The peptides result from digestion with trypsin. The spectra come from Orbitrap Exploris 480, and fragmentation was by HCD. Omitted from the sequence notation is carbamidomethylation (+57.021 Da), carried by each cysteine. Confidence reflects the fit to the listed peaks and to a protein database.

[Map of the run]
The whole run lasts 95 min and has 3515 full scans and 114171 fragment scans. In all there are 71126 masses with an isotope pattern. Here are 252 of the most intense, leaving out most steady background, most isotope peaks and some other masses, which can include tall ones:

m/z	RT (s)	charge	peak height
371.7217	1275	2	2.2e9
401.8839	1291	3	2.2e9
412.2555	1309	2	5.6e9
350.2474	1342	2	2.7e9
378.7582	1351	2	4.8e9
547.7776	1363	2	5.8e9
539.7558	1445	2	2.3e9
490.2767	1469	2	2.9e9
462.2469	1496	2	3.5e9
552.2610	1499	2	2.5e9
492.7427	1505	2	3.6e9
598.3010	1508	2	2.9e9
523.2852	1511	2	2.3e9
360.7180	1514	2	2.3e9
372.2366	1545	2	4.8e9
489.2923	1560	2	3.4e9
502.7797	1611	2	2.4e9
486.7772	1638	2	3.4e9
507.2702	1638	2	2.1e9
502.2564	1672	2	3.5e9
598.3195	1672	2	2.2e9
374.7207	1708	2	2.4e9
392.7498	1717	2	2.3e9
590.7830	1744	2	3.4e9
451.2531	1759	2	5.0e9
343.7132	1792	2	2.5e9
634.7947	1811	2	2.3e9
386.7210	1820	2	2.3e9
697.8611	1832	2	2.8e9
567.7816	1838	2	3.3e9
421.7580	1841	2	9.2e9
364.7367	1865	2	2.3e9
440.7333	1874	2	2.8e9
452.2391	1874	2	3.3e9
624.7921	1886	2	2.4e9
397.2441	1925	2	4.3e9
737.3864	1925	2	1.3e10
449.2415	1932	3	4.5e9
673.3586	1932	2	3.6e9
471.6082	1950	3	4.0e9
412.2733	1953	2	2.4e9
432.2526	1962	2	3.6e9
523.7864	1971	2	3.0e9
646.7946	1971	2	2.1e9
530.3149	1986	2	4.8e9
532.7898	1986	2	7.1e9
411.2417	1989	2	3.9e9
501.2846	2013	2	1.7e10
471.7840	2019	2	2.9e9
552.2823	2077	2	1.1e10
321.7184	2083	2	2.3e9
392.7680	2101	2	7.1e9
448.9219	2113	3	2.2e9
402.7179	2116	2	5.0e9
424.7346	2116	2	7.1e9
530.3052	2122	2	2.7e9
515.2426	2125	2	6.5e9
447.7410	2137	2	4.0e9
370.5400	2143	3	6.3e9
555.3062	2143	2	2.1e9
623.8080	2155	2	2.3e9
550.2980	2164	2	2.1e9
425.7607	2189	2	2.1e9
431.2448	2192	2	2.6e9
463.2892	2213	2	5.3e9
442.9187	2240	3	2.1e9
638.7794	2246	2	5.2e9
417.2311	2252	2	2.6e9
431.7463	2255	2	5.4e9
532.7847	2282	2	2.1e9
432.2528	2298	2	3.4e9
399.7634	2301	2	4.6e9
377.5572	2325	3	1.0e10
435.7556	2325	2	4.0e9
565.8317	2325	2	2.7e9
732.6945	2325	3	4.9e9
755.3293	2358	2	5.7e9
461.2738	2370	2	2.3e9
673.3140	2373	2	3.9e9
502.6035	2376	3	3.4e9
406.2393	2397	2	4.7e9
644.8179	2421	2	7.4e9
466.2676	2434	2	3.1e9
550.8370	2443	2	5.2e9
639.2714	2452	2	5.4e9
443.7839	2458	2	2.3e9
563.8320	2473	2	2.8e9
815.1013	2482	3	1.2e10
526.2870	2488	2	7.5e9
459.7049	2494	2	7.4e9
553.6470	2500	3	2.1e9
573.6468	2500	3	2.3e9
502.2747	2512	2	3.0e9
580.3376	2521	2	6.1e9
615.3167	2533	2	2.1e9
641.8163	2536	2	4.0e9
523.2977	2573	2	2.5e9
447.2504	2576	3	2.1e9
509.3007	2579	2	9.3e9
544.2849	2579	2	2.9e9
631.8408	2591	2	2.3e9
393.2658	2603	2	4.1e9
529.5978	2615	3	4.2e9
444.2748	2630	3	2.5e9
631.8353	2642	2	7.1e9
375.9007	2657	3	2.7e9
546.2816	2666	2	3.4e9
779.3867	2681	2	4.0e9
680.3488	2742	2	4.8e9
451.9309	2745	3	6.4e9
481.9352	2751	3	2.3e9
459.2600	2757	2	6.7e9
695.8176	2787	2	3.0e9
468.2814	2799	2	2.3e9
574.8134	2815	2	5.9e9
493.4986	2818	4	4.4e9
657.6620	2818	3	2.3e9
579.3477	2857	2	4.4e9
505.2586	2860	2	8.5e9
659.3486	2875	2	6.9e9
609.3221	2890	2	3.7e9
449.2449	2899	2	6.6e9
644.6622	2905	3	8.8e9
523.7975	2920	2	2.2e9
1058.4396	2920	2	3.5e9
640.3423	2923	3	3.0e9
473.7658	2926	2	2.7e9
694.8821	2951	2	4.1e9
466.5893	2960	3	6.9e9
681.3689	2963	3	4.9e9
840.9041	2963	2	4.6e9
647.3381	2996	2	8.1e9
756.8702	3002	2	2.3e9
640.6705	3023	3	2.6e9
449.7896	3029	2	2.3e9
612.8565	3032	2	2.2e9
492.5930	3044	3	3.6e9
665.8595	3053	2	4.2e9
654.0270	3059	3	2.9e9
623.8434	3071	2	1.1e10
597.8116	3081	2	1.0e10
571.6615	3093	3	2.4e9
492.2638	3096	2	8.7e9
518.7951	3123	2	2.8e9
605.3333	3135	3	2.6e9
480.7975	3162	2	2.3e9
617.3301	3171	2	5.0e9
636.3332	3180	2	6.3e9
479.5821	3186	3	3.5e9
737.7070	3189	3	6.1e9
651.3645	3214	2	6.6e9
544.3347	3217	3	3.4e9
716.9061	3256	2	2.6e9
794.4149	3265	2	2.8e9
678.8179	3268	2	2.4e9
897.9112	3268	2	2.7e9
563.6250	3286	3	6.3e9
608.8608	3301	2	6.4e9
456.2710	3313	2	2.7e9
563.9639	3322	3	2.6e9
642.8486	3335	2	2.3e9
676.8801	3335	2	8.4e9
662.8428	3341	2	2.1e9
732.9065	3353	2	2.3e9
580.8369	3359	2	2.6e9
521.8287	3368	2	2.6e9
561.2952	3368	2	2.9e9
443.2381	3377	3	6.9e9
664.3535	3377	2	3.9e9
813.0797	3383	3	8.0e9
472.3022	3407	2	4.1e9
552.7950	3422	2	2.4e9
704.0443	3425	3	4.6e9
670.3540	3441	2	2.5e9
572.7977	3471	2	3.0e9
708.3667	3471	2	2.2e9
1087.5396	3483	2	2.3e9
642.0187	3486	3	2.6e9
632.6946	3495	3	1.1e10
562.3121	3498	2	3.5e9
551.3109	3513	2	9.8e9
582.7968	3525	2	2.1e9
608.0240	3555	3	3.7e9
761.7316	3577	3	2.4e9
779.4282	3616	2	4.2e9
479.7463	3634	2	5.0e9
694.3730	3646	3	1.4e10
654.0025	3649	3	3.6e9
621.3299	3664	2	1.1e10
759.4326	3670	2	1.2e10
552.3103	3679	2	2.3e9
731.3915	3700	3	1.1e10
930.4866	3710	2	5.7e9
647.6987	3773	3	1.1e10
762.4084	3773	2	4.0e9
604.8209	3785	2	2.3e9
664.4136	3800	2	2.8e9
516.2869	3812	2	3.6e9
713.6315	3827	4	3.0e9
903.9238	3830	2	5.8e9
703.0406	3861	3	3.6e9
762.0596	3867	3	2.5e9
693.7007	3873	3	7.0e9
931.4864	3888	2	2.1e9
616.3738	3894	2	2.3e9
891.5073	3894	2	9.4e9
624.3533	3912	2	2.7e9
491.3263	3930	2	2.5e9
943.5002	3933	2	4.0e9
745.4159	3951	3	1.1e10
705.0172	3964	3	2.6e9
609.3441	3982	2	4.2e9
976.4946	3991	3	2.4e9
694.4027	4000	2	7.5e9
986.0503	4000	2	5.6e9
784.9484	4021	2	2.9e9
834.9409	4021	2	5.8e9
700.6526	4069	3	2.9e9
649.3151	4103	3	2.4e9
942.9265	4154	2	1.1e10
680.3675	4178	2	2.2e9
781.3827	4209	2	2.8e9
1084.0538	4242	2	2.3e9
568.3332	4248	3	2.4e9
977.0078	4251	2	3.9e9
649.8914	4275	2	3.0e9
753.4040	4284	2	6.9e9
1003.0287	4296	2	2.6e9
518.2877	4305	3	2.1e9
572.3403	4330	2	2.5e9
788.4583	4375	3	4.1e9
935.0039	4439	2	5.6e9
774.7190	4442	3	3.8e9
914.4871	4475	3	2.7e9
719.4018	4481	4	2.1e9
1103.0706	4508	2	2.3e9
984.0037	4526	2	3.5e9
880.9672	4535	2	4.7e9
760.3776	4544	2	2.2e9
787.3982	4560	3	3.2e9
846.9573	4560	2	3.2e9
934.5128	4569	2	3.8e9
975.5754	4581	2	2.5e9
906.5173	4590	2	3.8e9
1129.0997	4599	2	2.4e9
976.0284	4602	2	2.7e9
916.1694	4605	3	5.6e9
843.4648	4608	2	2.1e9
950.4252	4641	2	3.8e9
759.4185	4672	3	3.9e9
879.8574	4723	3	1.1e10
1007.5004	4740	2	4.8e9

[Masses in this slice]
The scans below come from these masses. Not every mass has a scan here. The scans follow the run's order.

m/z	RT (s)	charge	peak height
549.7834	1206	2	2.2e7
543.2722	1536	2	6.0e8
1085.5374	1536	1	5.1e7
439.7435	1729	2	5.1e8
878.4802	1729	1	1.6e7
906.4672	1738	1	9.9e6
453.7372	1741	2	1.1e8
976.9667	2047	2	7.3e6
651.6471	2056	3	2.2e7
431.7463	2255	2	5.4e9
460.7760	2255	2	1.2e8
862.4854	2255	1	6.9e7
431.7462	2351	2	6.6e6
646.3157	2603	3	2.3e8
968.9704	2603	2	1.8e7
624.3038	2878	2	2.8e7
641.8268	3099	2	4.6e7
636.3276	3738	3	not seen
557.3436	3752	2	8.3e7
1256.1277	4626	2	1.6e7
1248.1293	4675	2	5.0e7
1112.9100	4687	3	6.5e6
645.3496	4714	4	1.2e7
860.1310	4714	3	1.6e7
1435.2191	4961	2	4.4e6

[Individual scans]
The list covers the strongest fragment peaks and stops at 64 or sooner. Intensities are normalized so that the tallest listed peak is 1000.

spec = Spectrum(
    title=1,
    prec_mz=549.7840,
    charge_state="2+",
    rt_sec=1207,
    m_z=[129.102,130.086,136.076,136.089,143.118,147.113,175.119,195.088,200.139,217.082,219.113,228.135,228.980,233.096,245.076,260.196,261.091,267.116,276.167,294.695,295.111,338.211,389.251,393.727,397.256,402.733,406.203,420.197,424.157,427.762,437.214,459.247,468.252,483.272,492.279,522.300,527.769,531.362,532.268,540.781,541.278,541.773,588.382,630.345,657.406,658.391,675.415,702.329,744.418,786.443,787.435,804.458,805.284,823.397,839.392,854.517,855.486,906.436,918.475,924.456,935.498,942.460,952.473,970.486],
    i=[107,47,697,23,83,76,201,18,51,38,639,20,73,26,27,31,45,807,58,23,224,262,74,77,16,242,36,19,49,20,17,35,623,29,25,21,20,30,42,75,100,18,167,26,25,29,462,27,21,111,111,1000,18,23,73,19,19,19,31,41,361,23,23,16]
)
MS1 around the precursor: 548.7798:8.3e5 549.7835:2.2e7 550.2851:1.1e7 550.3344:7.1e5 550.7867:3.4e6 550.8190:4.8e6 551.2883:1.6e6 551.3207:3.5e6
Leading candidate: not identified

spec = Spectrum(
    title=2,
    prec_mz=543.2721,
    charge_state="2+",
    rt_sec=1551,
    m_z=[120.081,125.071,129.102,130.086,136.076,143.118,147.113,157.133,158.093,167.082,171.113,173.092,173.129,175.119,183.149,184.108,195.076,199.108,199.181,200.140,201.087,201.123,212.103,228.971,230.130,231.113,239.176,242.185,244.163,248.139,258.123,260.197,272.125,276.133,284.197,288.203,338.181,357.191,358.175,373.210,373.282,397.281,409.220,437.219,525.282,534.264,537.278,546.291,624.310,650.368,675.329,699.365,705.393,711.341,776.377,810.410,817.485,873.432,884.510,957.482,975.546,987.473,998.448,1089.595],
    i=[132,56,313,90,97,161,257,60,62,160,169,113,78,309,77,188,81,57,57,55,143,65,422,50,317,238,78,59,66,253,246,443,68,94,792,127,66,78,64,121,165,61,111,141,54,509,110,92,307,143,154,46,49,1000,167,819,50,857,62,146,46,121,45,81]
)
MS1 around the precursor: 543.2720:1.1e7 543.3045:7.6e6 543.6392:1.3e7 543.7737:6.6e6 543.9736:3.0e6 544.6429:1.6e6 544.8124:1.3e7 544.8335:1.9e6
Leading candidate: QFVSSQAYR - secure, 99%
Fragment ions: 175.119 [y1], 338.181 [y2], 409.220 [y3], 537.278 [y4], 624.310 [y5], 711.341 [y6], 810.410 [y7], 957.482 [y8], 276.133 [b2], 158.093 [y1-NH3], 258.123 [b2-H2O], 357.191 [b3-H2O], 358.175 [b3-NH3], 248.139 [a2], 534.264 [parent-H2O^2], 120.081 [immonium F], 136.076 [immonium Y]

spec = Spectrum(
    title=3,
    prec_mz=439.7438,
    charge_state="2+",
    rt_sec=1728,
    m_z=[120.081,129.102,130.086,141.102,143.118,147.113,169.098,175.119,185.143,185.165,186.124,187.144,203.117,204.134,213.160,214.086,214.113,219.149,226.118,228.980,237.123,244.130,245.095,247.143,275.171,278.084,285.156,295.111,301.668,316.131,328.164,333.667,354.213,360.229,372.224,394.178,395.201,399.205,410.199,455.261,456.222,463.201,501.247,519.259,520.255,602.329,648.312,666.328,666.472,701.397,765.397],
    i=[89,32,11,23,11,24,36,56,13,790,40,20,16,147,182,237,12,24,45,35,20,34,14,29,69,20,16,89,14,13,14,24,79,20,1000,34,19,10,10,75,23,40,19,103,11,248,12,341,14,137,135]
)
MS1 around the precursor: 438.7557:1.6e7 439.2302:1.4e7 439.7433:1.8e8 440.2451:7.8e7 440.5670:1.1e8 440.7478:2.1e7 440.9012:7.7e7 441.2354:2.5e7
Leading candidate: IVFM[Oxidation]PAGK - secure, 99%
Fragment ions: 147.113 [y1], 204.134 [y2], 275.171 [y3], 372.224 [y4], 519.259 [y5], 666.328 [y6], 333.667 [y6^2], 765.397 [y7], 213.160 [b2], 360.229 [b3], 129.102 [y1-H2O], 130.086 [y1-NH3], 186.124 [y2-H2O], 354.213 [y4-H2O], 455.261 [y5-CH4SO], 602.329 [y6-CH4SO], 301.668 [y6-CH4SO^2], 701.397 [y7-CH4SO], 185.165 [a2], 141.102 [int(PA-CO)], 169.098 [int(PA)], 219.149 [int(VF-CO)], 226.118 [int(PAG)], 245.095 [int(M[Oxidation]P)], 247.143 [int(VF)], 295.111 [int(FM[Oxidation])], 316.131 [int(M[Oxidation]PA)], 394.178 [int(VFM[Oxidation])], 463.201 [int(FM[Oxidation]PA)], 120.081 [immonium F]

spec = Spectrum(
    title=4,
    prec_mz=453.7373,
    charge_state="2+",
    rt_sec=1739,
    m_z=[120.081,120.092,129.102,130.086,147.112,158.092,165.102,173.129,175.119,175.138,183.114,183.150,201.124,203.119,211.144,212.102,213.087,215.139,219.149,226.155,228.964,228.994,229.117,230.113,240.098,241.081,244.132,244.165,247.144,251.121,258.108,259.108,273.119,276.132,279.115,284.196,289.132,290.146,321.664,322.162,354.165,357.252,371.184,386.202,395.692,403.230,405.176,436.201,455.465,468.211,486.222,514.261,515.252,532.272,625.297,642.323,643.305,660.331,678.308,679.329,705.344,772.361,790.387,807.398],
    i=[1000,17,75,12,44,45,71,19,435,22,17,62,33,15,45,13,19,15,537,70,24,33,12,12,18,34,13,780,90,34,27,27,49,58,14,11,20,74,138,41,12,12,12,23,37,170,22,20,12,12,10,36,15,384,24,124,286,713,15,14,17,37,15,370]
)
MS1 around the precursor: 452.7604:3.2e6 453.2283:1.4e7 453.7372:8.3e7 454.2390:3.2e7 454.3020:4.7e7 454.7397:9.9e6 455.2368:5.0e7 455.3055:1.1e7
Leading candidate: VFQELDR - secure, 99%
Fragment ions: 175.119 [y1], 290.146 [y2], 403.230 [y3], 532.272 [y4], 660.331 [y5], 807.398 [y6], 247.144 [b2], 158.092 [y1-NH3], 273.119 [y2-NH3], 386.202 [y3-NH3], 514.261 [y4-H2O], 642.323 [y5-H2O], 643.305 [y5-NH3], 321.664 [y5-H2O^2], 395.692 [y6-NH3^2], 219.149 [a2], 201.124 [int(LD-CO)], 229.117 [int(LD)], 230.113 [int(QE-CO)], 240.098 [int(QE-H2O)], 258.108 [int(QE)], 276.132 [int(FQ)], 405.176 [int(FQE)], 486.222 [int(QELD)], 120.081 [immonium F]

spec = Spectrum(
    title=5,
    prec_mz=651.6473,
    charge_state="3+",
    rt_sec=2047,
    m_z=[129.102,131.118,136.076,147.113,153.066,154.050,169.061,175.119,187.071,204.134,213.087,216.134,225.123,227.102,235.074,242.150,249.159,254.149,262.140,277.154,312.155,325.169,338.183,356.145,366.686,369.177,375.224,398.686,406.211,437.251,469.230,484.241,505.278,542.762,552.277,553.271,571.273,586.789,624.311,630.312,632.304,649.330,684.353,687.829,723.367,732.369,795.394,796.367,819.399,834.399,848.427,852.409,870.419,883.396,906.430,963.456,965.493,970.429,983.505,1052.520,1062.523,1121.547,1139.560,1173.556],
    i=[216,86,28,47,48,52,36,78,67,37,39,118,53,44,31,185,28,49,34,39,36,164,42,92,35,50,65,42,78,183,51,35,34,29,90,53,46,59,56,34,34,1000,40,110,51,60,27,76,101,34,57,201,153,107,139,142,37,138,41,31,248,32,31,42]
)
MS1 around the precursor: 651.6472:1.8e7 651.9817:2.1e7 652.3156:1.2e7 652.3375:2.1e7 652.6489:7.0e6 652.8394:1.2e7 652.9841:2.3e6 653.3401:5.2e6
Leading candidate: EGISKPEEISSM[Oxidation]PDVYR - secure, 99%
Fragment ions: 175.119 [y1], 338.183 [y2], 437.251 [y3], 552.277 [y4], 649.330 [y5], 325.169 [y5^2], 796.367 [y6], 398.686 [y6^2], 883.396 [y7], 970.429 [y8], 187.071 [b2], 870.419 [b8], 983.505 [b9], 632.304 [y5-NH3], 732.369 [y6-CH4SO], 366.686 [y6-CH4SO^2], 819.399 [y7-CH4SO], 906.430 [y8-CH4SO], 169.061 [b2-H2O], 369.177 [b4-H2O], 723.367 [b7-H2O], 852.409 [b8-H2O], 965.493 [b9-H2O], 1052.520 [b10-H2O], 1139.560 [b11-H2O], 630.312 [parent-CH4SO^3], 213.087 [int(PD)], 216.134 [int(SK)], 227.102 [int(PE)], 235.074 [int(SM[Oxidation])], 312.155 [int(PDV)], 356.145 [int(PEE)], 469.230 [int(PEEI)], 484.241 [int(KPEE)], 136.076 [immonium Y]
Probably mixed in: IQVDGNTAVAMGK [z=2] - 147.113 [y1], 204.134 [y2], 242.150 [b2], 406.211 [y4], 505.278 [y5], 848.427 [y9], 963.456 [y10], 1062.523 [y11]

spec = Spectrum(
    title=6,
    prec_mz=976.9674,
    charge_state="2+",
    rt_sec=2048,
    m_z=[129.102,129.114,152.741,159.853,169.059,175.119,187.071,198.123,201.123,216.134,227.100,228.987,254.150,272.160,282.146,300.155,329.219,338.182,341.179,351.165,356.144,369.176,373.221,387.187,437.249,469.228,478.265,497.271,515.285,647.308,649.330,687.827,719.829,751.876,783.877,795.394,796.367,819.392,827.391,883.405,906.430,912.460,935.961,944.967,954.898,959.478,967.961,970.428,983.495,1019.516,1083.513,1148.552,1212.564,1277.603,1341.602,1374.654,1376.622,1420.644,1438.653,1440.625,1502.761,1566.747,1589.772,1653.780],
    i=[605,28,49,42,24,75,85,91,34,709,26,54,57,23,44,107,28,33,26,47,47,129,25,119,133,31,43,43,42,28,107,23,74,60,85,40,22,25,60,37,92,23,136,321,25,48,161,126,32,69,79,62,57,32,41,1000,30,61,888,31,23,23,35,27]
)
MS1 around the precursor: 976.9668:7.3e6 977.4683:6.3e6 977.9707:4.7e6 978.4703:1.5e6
The same neutral mass as scan 5, in a different charge state and at about the same time. Recurring here: scan 5's b9, y1, y2, y3, y5, y6, y7 and y8.
Leading candidate: EGISKPEEISSM[Oxidation]PDVYR - secure, 99%
Fragment ions: 175.119 [y1], 338.182 [y2], 437.249 [y3], 649.330 [y5], 796.367 [y6], 883.405 [y7], 970.428 [y8], 1083.513 [y9], 1212.564 [y10], 1341.602 [y11], 1438.653 [y12], 719.829 [y12^2], 1566.747 [y13], 783.877 [y13^2], 1653.780 [y14], 827.391 [y14^2], 187.071 [b2], 300.155 [b3], 387.187 [b4], 515.285 [b5], 983.495 [b9], 906.430 [y8-CH4SO], 1019.516 [y9-CH4SO], 1148.552 [y10-CH4SO], 1277.603 [y11-CH4SO], 1374.654 [y12-CH4SO], 1420.644 [y12-H2O], 687.827 [y12-CH4SO^2], 751.876 [y13-CH4SO^2], 1589.772 [y14-CH4SO], 795.394 [y14-CH4SO^2], 169.059 [b2-H2O], 282.146 [b3-H2O], 369.176 [b4-H2O], 497.271 [b5-H2O], 272.160 [a3], 944.967 [parent-CH4SO^2], 967.961 [parent-H2O^2], 198.123 [int(SK-H2O)], 201.123 [int(IS)], 216.134 [int(SK)], 329.219 [int(ISK)], 356.144 [int(PEE)], 469.228 [int(PEEI)], 129.114 [immonium R]

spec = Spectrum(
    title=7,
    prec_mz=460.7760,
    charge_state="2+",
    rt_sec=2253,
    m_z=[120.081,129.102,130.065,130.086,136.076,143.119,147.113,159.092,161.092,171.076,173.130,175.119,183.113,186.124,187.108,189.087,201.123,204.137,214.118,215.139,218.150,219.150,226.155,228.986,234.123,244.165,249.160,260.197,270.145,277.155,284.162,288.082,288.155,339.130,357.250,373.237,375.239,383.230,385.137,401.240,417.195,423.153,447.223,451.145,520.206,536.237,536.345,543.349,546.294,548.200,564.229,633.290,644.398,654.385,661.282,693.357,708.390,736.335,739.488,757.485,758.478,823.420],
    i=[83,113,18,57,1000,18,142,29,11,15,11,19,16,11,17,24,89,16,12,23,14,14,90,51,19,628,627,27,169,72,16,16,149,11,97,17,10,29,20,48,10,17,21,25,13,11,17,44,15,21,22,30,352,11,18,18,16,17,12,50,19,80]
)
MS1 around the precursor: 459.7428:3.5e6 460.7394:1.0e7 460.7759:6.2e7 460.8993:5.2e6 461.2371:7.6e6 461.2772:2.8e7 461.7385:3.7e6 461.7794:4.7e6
Leading candidate: YITSVLPK - probable, 90%
Fragment ions: 147.113 [y1], 244.165 [y2], 357.250 [y3], 543.349 [y5], 644.398 [y6], 757.485 [y7], 277.155 [b2], 129.102 [y1-H2O], 130.086 [y1-NH3], 226.155 [y2-H2O], 447.223 [b4-H2O], 546.294 [b5-H2O], 249.160 [a2], 161.092 [int(TS-CO)], 171.076 [int(TS-H2O)], 187.108 [int(SV)], 189.087 [int(TS)], 215.139 [int(IT)], 270.145 [int(TSV-H2O)], 288.155 [int(TSV)], 401.240 [int(ITSV)], 136.076 [immonium Y]

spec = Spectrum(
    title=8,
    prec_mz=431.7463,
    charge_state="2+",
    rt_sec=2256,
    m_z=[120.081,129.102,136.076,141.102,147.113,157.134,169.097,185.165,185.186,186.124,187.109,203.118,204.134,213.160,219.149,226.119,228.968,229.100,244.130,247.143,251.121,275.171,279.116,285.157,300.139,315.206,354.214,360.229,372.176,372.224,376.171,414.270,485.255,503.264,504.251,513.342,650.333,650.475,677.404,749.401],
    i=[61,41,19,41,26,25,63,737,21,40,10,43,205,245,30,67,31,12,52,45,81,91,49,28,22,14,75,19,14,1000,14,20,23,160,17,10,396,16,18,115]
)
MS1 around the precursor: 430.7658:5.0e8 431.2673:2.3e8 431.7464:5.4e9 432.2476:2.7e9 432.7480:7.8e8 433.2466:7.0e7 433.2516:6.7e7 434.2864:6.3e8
Relative to scan 3, this peptide measures about 16.00 Da lighter. Shared peaks include that scan's b2, b3, y1, y2, y3 and y4. Shifted by that mass: that scan's y5 to 503.264, y6 to 650.333, y7 to 749.401.
Leading candidate: IVFMPAGK - secure, 99%
Fragment ions: 147.113 [y1], 204.134 [y2], 275.171 [y3], 372.224 [y4], 503.264 [y5], 650.333 [y6], 749.401 [y7], 213.160 [b2], 360.229 [b3], 129.102 [y1-H2O], 186.124 [y2-H2O], 187.109 [y2-NH3], 354.214 [y4-H2O], 185.165 [a2], 141.102 [int(PA-CO)], 169.097 [int(PA)], 219.149 [int(VF-CO)], 226.119 [int(PAG)], 229.100 [int(MP)], 247.143 [int(VF)], 251.121 [int(FM-CO)], 279.116 [int(FM)], 300.139 [int(MPA)], 376.171 [int(FMP)], 120.081 [immonium F]

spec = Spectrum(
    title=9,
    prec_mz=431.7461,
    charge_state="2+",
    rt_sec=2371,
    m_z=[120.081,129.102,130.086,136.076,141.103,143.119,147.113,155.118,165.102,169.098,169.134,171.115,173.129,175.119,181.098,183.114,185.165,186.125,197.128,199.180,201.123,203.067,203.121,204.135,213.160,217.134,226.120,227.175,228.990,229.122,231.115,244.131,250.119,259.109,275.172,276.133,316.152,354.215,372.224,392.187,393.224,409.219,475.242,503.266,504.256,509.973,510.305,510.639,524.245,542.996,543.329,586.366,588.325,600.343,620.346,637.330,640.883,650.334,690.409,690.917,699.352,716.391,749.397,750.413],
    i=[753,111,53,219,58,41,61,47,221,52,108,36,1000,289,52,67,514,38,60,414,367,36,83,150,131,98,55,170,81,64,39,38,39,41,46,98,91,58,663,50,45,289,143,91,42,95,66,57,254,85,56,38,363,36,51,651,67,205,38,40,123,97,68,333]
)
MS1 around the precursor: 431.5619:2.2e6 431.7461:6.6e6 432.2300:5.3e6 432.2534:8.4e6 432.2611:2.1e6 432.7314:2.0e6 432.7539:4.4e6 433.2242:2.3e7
Same precursor as scan 8, but 2 min later. Shared peaks include that scan's b2, y1, y2, y3, y4, y5, y6 and y7.
Leading candidate: IVFMPAGK - secure, 99%
Fragment ions: 147.113 [y1], 204.135 [y2], 275.172 [y3], 372.224 [y4], 503.266 [y5], 650.334 [y6], 749.397 [y7], 213.160 [b2], 588.325 [b5], 129.102 [y1-H2O], 130.086 [y1-NH3], 186.125 [y2-H2O], 354.215 [y4-H2O], 185.165 [a2], 226.120 [int(PAG)], 475.242 [int(VFMP)], 120.081 [immonium F]

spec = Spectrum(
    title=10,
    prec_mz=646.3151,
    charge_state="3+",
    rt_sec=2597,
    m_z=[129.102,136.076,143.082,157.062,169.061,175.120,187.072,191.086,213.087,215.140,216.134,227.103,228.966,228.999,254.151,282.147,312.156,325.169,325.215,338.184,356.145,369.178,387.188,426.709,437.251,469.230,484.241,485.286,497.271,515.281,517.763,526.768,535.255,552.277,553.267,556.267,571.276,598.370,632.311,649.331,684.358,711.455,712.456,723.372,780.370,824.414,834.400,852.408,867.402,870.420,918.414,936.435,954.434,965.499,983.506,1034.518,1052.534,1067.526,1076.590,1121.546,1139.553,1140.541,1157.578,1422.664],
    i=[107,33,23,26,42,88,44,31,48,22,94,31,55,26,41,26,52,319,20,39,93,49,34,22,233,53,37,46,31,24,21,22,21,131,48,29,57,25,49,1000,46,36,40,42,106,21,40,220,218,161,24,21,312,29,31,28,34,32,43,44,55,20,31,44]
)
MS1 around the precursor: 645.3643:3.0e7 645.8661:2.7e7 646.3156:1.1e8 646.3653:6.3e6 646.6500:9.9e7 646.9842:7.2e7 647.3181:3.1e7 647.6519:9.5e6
Against scan 5, the neutral mass is about 16.00 Da lighter. Recurring here: scan 5's b8, b9, y1, y2, y3, y4, y5 and y5^2. Moved by the same mass: scan 5's y6 to 780.370, y7 to 867.402, y8 to 954.434.
Leading candidate: EGISKPEEISSMPDVYR - secure, 99%
Fragment ions: 175.120 [y1], 338.184 [y2], 437.251 [y3], 552.277 [y4], 649.331 [y5], 325.169 [y5^2], 780.370 [y6], 867.402 [y7], 954.434 [y8], 1067.526 [y9], 1422.664 [y12], 187.072 [b2], 387.188 [b4], 515.281 [b5], 870.420 [b8], 983.506 [b9], 1157.578 [b11], 535.255 [y4-NH3], 632.311 [y5-NH3], 169.061 [b2-H2O], 282.147 [b3-H2O], 369.178 [b4-H2O], 497.271 [b5-H2O], 723.372 [b7-H2O], 852.408 [b8-H2O], 426.709 [b8-H2O^2], 965.499 [b9-H2O], 1052.534 [b10-H2O], 526.768 [b10-H2O^2], 1139.553 [b11-H2O], 1140.541 [b11-NH3], 213.087 [int(PD)], 216.134 [int(SK)], 227.103 [int(PE)], 312.156 [int(PDV)], 356.145 [int(PEE)], 469.230 [int(PEEI)], 484.241 [int(KPEE)], 136.076 [immonium Y]

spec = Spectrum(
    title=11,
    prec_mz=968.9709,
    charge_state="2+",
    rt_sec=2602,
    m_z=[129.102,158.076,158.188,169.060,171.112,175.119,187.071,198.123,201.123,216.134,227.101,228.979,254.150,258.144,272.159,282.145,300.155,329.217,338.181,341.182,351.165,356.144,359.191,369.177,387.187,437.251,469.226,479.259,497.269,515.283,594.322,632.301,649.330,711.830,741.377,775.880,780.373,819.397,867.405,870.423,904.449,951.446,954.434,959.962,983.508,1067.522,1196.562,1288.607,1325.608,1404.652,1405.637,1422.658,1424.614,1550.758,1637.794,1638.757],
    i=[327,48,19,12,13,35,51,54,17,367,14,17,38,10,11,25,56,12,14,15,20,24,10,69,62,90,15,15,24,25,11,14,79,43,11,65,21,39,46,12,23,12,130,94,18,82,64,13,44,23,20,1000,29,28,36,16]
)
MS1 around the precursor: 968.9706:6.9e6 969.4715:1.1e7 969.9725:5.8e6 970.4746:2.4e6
The same neutral mass as scan 10, in a different charge state and at about the same time. The peaks in common include that scan's y2, y3, y5, y6, y7, y8, y9 and y12.
Leading candidate: EGISKPEEISSMPDVYR - secure, 99%
Fragment ions: 175.119 [y1], 338.181 [y2], 437.251 [y3], 649.330 [y5], 780.373 [y6], 867.405 [y7], 954.434 [y8], 1067.522 [y9], 1196.562 [y10], 1325.608 [y11], 1422.658 [y12], 711.830 [y12^2], 1550.758 [y13], 775.880 [y13^2], 1637.794 [y14], 819.397 [y14^2], 904.449 [y16^2], 187.071 [b2], 300.155 [b3], 387.187 [b4], 515.283 [b5], 741.377 [b7], 870.423 [b8], 983.508 [b9], 1288.607 [b12], 632.301 [y5-NH3], 1404.652 [y12-H2O], 1405.637 [y12-NH3], 169.060 [b2-H2O], 282.145 [b3-H2O], 369.177 [b4-H2O], 497.269 [b5-H2O], 594.322 [b6-H2O], 272.159 [a3], 359.191 [a4], 959.962 [parent-H2O^2], 171.112 [int(GI)], 198.123 [int(SK-H2O)], 201.123 [int(IS)], 216.134 [int(SK)], 227.101 [int(PE)], 258.144 [int(GIS)], 329.217 [int(ISK)], 356.144 [int(PEE)], 469.226 [int(PEEI)]

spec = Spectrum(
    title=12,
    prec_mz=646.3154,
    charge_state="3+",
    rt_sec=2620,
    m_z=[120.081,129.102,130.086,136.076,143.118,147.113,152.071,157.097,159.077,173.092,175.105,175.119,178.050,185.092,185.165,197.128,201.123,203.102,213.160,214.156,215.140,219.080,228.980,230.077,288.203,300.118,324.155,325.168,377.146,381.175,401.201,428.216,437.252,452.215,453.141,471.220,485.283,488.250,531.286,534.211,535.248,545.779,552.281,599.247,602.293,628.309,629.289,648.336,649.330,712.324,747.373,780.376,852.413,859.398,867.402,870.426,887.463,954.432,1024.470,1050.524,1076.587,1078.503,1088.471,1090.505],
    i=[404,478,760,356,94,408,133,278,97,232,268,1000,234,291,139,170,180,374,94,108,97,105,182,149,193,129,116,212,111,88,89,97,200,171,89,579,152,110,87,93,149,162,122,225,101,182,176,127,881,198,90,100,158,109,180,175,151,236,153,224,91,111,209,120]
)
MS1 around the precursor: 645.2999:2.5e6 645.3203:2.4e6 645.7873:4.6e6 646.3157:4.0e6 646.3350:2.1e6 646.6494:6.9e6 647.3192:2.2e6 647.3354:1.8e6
Same precursor as scan 10 and at about the same time. Recurring here: that scan's y1, y3, y4, y5, y5^2, y6, y7 and y8.
Leading candidate: EGISKPEEISSMPDVYR - secure, 99%
Fragment ions: 175.119 [y1], 437.252 [y3], 552.281 [y4], 649.330 [y5], 325.168 [y5^2], 780.376 [y6], 867.402 [y7], 954.432 [y8], 870.426 [b8], 535.248 [y4-NH3], 852.413 [b8-H2O], 159.077 [a2], 136.076 [immonium Y]

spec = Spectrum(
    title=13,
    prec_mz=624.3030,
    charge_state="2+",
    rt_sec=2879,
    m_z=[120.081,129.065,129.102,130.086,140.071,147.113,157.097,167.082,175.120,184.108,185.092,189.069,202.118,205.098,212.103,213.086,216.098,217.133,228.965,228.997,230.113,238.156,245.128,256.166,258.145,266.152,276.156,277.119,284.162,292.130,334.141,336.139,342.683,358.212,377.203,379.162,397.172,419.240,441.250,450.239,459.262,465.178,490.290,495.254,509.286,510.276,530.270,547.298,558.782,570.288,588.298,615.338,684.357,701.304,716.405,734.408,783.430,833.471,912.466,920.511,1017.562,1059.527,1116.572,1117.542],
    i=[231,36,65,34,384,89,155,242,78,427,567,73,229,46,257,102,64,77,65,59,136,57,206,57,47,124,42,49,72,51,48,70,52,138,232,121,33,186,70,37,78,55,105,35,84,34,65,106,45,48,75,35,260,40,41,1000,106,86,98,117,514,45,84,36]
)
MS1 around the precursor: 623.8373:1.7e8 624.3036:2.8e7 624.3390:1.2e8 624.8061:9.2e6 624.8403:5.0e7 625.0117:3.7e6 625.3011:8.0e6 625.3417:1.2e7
Leading candidate: MGFEVHQPFR - secure, 99%
Fragment ions: 175.120 [y1], 419.240 [y3], 547.298 [y4], 684.357 [y5], 342.683 [y5^2], 783.430 [y6], 912.466 [y7], 1059.527 [y8], 530.270 [y8^2], 1116.572 [y9], 558.782 [y9^2], 189.069 [b2], 336.139 [b3], 465.178 [b4], 701.304 [b6], 120.081 [immonium F]

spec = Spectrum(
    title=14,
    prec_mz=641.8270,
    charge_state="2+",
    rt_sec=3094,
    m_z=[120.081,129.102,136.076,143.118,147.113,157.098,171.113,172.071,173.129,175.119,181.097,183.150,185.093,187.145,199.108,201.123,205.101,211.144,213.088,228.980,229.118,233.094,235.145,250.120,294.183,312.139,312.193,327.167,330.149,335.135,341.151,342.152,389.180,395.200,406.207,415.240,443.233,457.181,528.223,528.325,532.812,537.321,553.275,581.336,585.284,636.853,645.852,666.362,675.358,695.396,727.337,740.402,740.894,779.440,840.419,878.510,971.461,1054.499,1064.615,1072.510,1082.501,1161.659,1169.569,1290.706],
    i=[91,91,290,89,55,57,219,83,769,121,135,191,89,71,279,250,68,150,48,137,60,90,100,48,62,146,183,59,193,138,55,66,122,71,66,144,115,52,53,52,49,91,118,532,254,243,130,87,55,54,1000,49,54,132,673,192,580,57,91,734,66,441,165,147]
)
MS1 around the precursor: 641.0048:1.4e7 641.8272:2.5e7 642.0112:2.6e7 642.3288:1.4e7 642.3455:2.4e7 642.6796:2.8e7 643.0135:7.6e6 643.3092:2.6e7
Leading candidate: LPTMLSSFSSGR - secure, 99%
Fragment ions: 175.119 [y1], 406.207 [y4], 553.275 [y5], 727.337 [y7], 840.419 [y8], 971.461 [y9], 1072.510 [y10], 1169.569 [y11], 585.284 [y11^2], 211.144 [b2], 312.193 [b3], 443.233 [b4], 389.180 [y4-NH3], 312.139 [y6-NH3^2], 1054.499 [y10-H2O], 294.183 [b3-H2O], 183.150 [a2], 415.240 [a4], 171.113 [int(PT-CO)], 173.129 [int(LS-CO)], 181.097 [int(PT-H2O)], 199.108 [int(PT)], 201.123 [int(LS)], 205.101 [int(TM-CO)], 233.094 [int(TM)], 330.149 [int(PTM)], 120.081 [immonium F]

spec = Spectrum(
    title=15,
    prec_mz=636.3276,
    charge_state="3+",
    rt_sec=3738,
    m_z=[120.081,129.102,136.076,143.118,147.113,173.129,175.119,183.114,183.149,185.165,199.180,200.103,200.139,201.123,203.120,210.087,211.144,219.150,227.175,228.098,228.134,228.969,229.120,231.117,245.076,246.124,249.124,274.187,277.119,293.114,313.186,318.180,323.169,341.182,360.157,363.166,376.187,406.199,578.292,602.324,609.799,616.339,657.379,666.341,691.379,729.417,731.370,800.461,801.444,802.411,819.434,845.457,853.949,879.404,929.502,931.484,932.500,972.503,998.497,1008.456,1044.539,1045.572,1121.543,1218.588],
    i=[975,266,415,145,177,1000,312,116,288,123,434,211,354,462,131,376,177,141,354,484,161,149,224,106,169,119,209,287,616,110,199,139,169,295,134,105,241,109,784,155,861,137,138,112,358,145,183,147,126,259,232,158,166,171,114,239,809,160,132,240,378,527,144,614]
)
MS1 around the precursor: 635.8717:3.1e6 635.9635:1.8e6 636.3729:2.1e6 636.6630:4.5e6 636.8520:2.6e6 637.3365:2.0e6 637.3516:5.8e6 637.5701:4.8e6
Leading candidate: SIFEVIPLEGSHYYPR - probable, 90%
Fragment ions: 175.119 [y1], 879.404 [y7], 1008.456 [y8], 1121.543 [y9], 1218.588 [y10], 609.799 [y10^2], 666.341 [y11^2], 201.123 [b2], 183.114 [b2-H2O], 173.129 [a2], 376.187 [int(FEV)], 120.081 [immonium F], 136.076 [immonium Y]

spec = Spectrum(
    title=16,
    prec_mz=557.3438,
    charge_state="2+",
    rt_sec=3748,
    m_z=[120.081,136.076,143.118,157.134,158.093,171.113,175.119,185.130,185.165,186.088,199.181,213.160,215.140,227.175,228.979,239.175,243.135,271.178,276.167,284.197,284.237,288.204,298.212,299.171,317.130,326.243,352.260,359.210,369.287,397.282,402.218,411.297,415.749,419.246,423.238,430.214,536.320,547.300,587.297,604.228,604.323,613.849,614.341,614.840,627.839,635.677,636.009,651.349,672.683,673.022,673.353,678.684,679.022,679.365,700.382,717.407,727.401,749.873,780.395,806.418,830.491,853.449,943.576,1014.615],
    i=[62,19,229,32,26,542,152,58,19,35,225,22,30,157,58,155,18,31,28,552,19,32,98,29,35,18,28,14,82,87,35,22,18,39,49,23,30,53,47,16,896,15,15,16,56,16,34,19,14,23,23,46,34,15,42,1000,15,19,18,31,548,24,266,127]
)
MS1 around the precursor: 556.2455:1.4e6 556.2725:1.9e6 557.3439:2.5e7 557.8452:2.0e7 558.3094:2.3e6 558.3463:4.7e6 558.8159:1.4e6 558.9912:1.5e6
Leading candidate: VALLIGQMLR - secure, 99%
Fragment ions: 175.119 [y1], 288.204 [y2], 419.246 [y3], 547.300 [y4], 604.323 [y5], 717.407 [y6], 359.210 [y6^2], 830.491 [y7], 415.749 [y7^2], 943.576 [y8], 1014.615 [y9], 171.113 [b2], 284.197 [b3], 397.282 [b4], 158.093 [y1-NH3], 271.178 [y2-NH3], 402.218 [y3-NH3], 587.297 [y5-NH3], 700.382 [y6-NH3], 143.118 [a2], 369.287 [a4], 157.134 [int(AL-CO)], 185.130 [int(AL)], 186.088 [int(GQ)], 199.181 [int(LL-CO)], 227.175 [int(LL)], 298.212 [int(ALL)], 299.171 [int(IGQ)], 317.130 [int(GQM)], 411.297 [int(ALLI)], 430.214 [int(IGQM)]

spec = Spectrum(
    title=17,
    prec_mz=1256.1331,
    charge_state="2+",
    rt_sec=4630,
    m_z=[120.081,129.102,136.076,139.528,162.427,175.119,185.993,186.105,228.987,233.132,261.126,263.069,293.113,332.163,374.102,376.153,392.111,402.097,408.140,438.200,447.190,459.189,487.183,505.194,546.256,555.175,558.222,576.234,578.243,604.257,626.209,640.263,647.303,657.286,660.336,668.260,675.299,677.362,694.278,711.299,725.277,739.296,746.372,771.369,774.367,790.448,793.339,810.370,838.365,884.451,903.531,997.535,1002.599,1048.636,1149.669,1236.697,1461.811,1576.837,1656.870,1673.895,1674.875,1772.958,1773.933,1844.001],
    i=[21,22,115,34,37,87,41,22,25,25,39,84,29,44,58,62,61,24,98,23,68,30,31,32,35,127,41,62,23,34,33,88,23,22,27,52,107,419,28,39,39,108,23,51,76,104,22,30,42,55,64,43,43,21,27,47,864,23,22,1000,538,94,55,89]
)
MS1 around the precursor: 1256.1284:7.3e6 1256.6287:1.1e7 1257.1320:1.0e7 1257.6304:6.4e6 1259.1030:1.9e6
Leading candidate: YEDM[Oxidation]IAVPDPQSFVIIPYLER - secure, 99%
Fragment ions: 175.119 [y1], 677.362 [y5], 790.448 [y6], 903.531 [y7], 1002.599 [y8], 1149.669 [y9], 1236.697 [y10], 1461.811 [y12], 1576.837 [y13], 1673.895 [y14], 1772.958 [y15], 1844.001 [y16], 293.113 [b2], 408.140 [b3], 555.175 [b4], 668.260 [b5], 739.296 [b6], 838.365 [b7], 660.336 [y5-NH3], 1656.870 [y14-NH3], 604.257 [b5-CH4SO], 675.299 [b6-CH4SO], 774.367 [b7-CH4SO], 640.263 [a5], 711.299 [a6], 810.370 [a7], 233.132 [int(M[Oxidation]I-CO)], 261.126 [int(M[Oxidation]I)], 263.069 [int(DM[Oxidation])], 332.163 [int(M[Oxidation]IA)], 374.102 [int(EDM[Oxidation]-H2O)], 376.153 [int(DM[Oxidation]I)], 392.111 [int(EDM[Oxidation])], 438.200 [int(PDPQ)], 447.190 [int(DM[Oxidation]IA)], 505.194 [int(EDM[Oxidation]I)], 120.081 [immonium F], 136.076 [immonium Y]

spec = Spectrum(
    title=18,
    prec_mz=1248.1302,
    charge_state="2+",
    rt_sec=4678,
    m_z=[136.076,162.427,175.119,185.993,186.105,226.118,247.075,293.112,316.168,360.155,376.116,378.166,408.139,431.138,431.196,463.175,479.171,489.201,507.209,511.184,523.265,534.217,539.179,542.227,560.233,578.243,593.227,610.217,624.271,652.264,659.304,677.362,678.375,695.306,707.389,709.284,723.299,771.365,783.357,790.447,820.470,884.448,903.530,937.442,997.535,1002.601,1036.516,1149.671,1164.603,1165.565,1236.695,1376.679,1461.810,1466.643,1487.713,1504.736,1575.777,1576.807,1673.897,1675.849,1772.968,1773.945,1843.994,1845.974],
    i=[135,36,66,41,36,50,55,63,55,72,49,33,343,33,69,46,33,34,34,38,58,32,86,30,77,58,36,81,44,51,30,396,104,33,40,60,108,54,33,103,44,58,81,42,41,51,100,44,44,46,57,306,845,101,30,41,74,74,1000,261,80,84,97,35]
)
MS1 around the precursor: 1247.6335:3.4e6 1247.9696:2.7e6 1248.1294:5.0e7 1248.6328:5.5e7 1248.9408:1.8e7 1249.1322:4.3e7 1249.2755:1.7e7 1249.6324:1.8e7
Relative to scan 17, the neutral mass is about 16.01 Da lighter. Shared peaks include scan 17's y7, y8, y9, y10, y12, y14, y15 and y16. Moved by the same mass: that scan's b4 to 539.179, b5 to 652.264, b6 to 723.299.
Leading candidate: YEDMIAVPDPQSFVIIPYLER - secure, 99%
Fragment ions: 175.119 [y1], 677.362 [y5], 790.447 [y6], 903.530 [y7], 1002.601 [y8], 1149.671 [y9], 1236.695 [y10], 1461.810 [y12], 1673.897 [y14], 1772.968 [y15], 1843.994 [y16], 293.112 [b2], 408.139 [b3], 539.179 [b4], 652.264 [b5], 723.299 [b6], 511.184 [a4], 624.271 [a5], 695.306 [a6], 226.118 [int(PQ)], 247.075 [int(DM)], 316.168 [int(MIA)], 376.116 [int(EDM)], 431.196 [int(DMIA)], 489.201 [int(EDMI)], 136.076 [immonium Y]

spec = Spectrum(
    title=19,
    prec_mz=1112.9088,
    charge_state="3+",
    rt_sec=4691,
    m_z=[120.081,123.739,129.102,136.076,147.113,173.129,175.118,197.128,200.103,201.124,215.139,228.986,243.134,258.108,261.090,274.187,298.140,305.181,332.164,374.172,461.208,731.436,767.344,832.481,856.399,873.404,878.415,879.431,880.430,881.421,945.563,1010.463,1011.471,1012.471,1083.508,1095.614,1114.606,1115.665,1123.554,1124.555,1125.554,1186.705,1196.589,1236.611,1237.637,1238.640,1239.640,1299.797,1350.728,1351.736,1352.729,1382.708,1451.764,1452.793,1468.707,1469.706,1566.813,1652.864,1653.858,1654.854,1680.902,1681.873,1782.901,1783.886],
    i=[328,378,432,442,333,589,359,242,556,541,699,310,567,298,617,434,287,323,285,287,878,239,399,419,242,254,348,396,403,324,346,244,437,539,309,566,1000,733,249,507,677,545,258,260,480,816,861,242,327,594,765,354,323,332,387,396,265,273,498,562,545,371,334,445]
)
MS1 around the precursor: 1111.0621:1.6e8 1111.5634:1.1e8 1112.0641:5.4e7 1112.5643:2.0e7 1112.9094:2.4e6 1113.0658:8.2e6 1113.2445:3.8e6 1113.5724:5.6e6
Leading candidate: SIMEIPVWHDDQQGTAGATLAGLITALEITGK - probable, 90%
Fragment ions: 147.113 [y1], 305.181 [y3], 731.436 [y7], 832.481 [y8], 945.563 [y9], 1115.665 [y11], 1186.705 [y12], 1299.797 [y13], 201.124 [b2], 332.164 [b3], 461.208 [b4], 1196.589 [b23^2], 129.102 [y1-H2O], 1010.463 [b19-H2O^2], 173.129 [a2], 200.103 [int(AGA)]

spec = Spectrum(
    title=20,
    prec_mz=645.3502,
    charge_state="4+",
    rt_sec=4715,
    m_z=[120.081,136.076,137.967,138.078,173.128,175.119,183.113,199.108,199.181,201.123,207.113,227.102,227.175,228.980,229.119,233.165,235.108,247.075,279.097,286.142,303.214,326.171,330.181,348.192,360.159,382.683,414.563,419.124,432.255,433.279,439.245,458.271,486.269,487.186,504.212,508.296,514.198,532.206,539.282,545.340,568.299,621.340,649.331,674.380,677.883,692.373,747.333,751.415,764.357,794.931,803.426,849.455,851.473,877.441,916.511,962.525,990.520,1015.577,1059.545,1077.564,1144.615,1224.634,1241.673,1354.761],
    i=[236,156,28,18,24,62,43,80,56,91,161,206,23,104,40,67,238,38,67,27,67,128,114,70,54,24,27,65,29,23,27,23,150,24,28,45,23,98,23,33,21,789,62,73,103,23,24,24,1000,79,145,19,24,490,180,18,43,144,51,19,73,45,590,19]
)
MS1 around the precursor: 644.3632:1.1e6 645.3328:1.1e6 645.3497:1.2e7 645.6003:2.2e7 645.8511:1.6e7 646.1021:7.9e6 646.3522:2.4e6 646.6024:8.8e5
Leading candidate: RETVYDIISFIPEVIEELEKR - secure, 99%
Fragment ions: 175.119 [y1], 303.214 [y2], 432.255 [y3], 545.340 [y4], 674.380 [y5], 803.426 [y6], 916.511 [y7], 1015.577 [y8], 508.296 [y8^2], 1144.615 [y9], 1241.673 [y10], 621.340 [y10^2], 414.563 [y10^3], 1354.761 [y11], 677.883 [y11^2], 751.415 [y12^2], 794.931 [y13^2], 851.473 [y14^2], 486.269 [b4], 649.331 [b5], 764.357 [b6], 382.683 [b6^2], 877.441 [b7], 990.520 [b8], 1077.564 [b9], 539.282 [b9^2], 1224.634 [b10], 747.333 [b6-NH3], 1059.545 [b9-H2O], 458.271 [a4], 962.525 [a8], 173.128 [int(TV-CO)], 183.113 [int(TV-H2O)], 199.108 [int(PE-CO)], 199.181 [int(II-CO)], 201.123 [int(TV)], 207.113 [int(SF-CO)], 227.102 [int(PE)], 227.175 [int(II)], 229.119 [int(DI)], 235.108 [int(SF)], 279.097 [int(YD)], 326.171 [int(PEV)], 330.181 [int(ISF-H2O)], 348.192 [int(ISF)], 568.299 [int(PEVIE)], 120.081 [immonium F], 136.076 [immonium Y]

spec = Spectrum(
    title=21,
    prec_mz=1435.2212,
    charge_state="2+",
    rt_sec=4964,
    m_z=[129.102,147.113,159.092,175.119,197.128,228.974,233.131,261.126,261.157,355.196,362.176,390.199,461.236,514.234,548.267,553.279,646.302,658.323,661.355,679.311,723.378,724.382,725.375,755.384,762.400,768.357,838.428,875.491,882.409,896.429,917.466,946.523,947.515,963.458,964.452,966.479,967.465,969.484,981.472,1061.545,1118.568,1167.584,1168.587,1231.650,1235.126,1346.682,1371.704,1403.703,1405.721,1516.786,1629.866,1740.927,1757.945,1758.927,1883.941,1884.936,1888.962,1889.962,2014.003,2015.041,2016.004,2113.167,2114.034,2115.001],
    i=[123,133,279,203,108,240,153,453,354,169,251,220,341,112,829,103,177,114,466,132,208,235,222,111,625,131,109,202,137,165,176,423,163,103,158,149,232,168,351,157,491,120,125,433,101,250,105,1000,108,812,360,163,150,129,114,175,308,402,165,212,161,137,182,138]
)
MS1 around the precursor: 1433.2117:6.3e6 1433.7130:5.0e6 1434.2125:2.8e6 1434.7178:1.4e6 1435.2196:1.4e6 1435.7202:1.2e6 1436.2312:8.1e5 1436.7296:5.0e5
Leading candidate: MLTSTFSNVMQILGDLGDALTLSAEGGK - secure, 99%
Fragment ions: 147.113 [y1], 261.157 [y3], 390.199 [y4], 461.236 [y5], 548.267 [y6], 661.355 [y7], 762.400 [y8], 875.491 [y9], 946.523 [y10], 1061.545 [y11], 1118.568 [y12], 1231.650 [y13], 1346.682 [y14], 1403.703 [y15], 1516.786 [y16], 1629.866 [y17], 1757.945 [y18], 1888.962 [y19], 1168.587 [y23^2], 768.357 [b7], 882.409 [b8], 981.472 [b9], 129.102 [y1-H2O], 1740.927 [y18-NH3], 963.458 [b9-H2O], 964.452 [b9-NH3], 1889.962 [y19 13C]

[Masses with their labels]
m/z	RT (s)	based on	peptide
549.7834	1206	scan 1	unassigned
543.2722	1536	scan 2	QFVSSQAYR
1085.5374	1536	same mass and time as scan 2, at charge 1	QFVSSQAYR
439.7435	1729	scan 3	IVFM[Oxidation]PAGK
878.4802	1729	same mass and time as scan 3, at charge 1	IVFM[Oxidation]PAGK
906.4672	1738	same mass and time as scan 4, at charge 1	VFQELDR
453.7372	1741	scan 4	VFQELDR
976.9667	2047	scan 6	EGISKPEEISSM[Oxidation]PDVYR
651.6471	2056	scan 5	EGISKPEEISSM[Oxidation]PDVYR
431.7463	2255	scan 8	IVFMPAGK
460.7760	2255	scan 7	YITSVLPK
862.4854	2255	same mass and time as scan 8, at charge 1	IVFMPAGK
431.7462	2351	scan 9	IVFMPAGK
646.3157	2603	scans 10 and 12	EGISKPEEISSMPDVYR
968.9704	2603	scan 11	EGISKPEEISSMPDVYR
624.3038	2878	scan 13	MGFEVHQPFR
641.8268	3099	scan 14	LPTMLSSFSSGR
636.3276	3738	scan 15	SIFEVIPLEGSHYYPR
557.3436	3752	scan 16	VALLIGQMLR
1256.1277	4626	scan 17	YEDM[Oxidation]IAVPDPQSFVIIPYLER
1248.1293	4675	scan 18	YEDMIAVPDPQSFVIIPYLER
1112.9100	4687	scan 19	SIMEIPVWHDDQQGTAGATLAGLITALEITGK
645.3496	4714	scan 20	RETVYDIISFIPEVIEELEKR
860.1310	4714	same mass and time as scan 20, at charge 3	RETVYDIISFIPEVIEELEKR
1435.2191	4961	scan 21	MLTSTFSNVMQILGDLGDALTLSAEGGK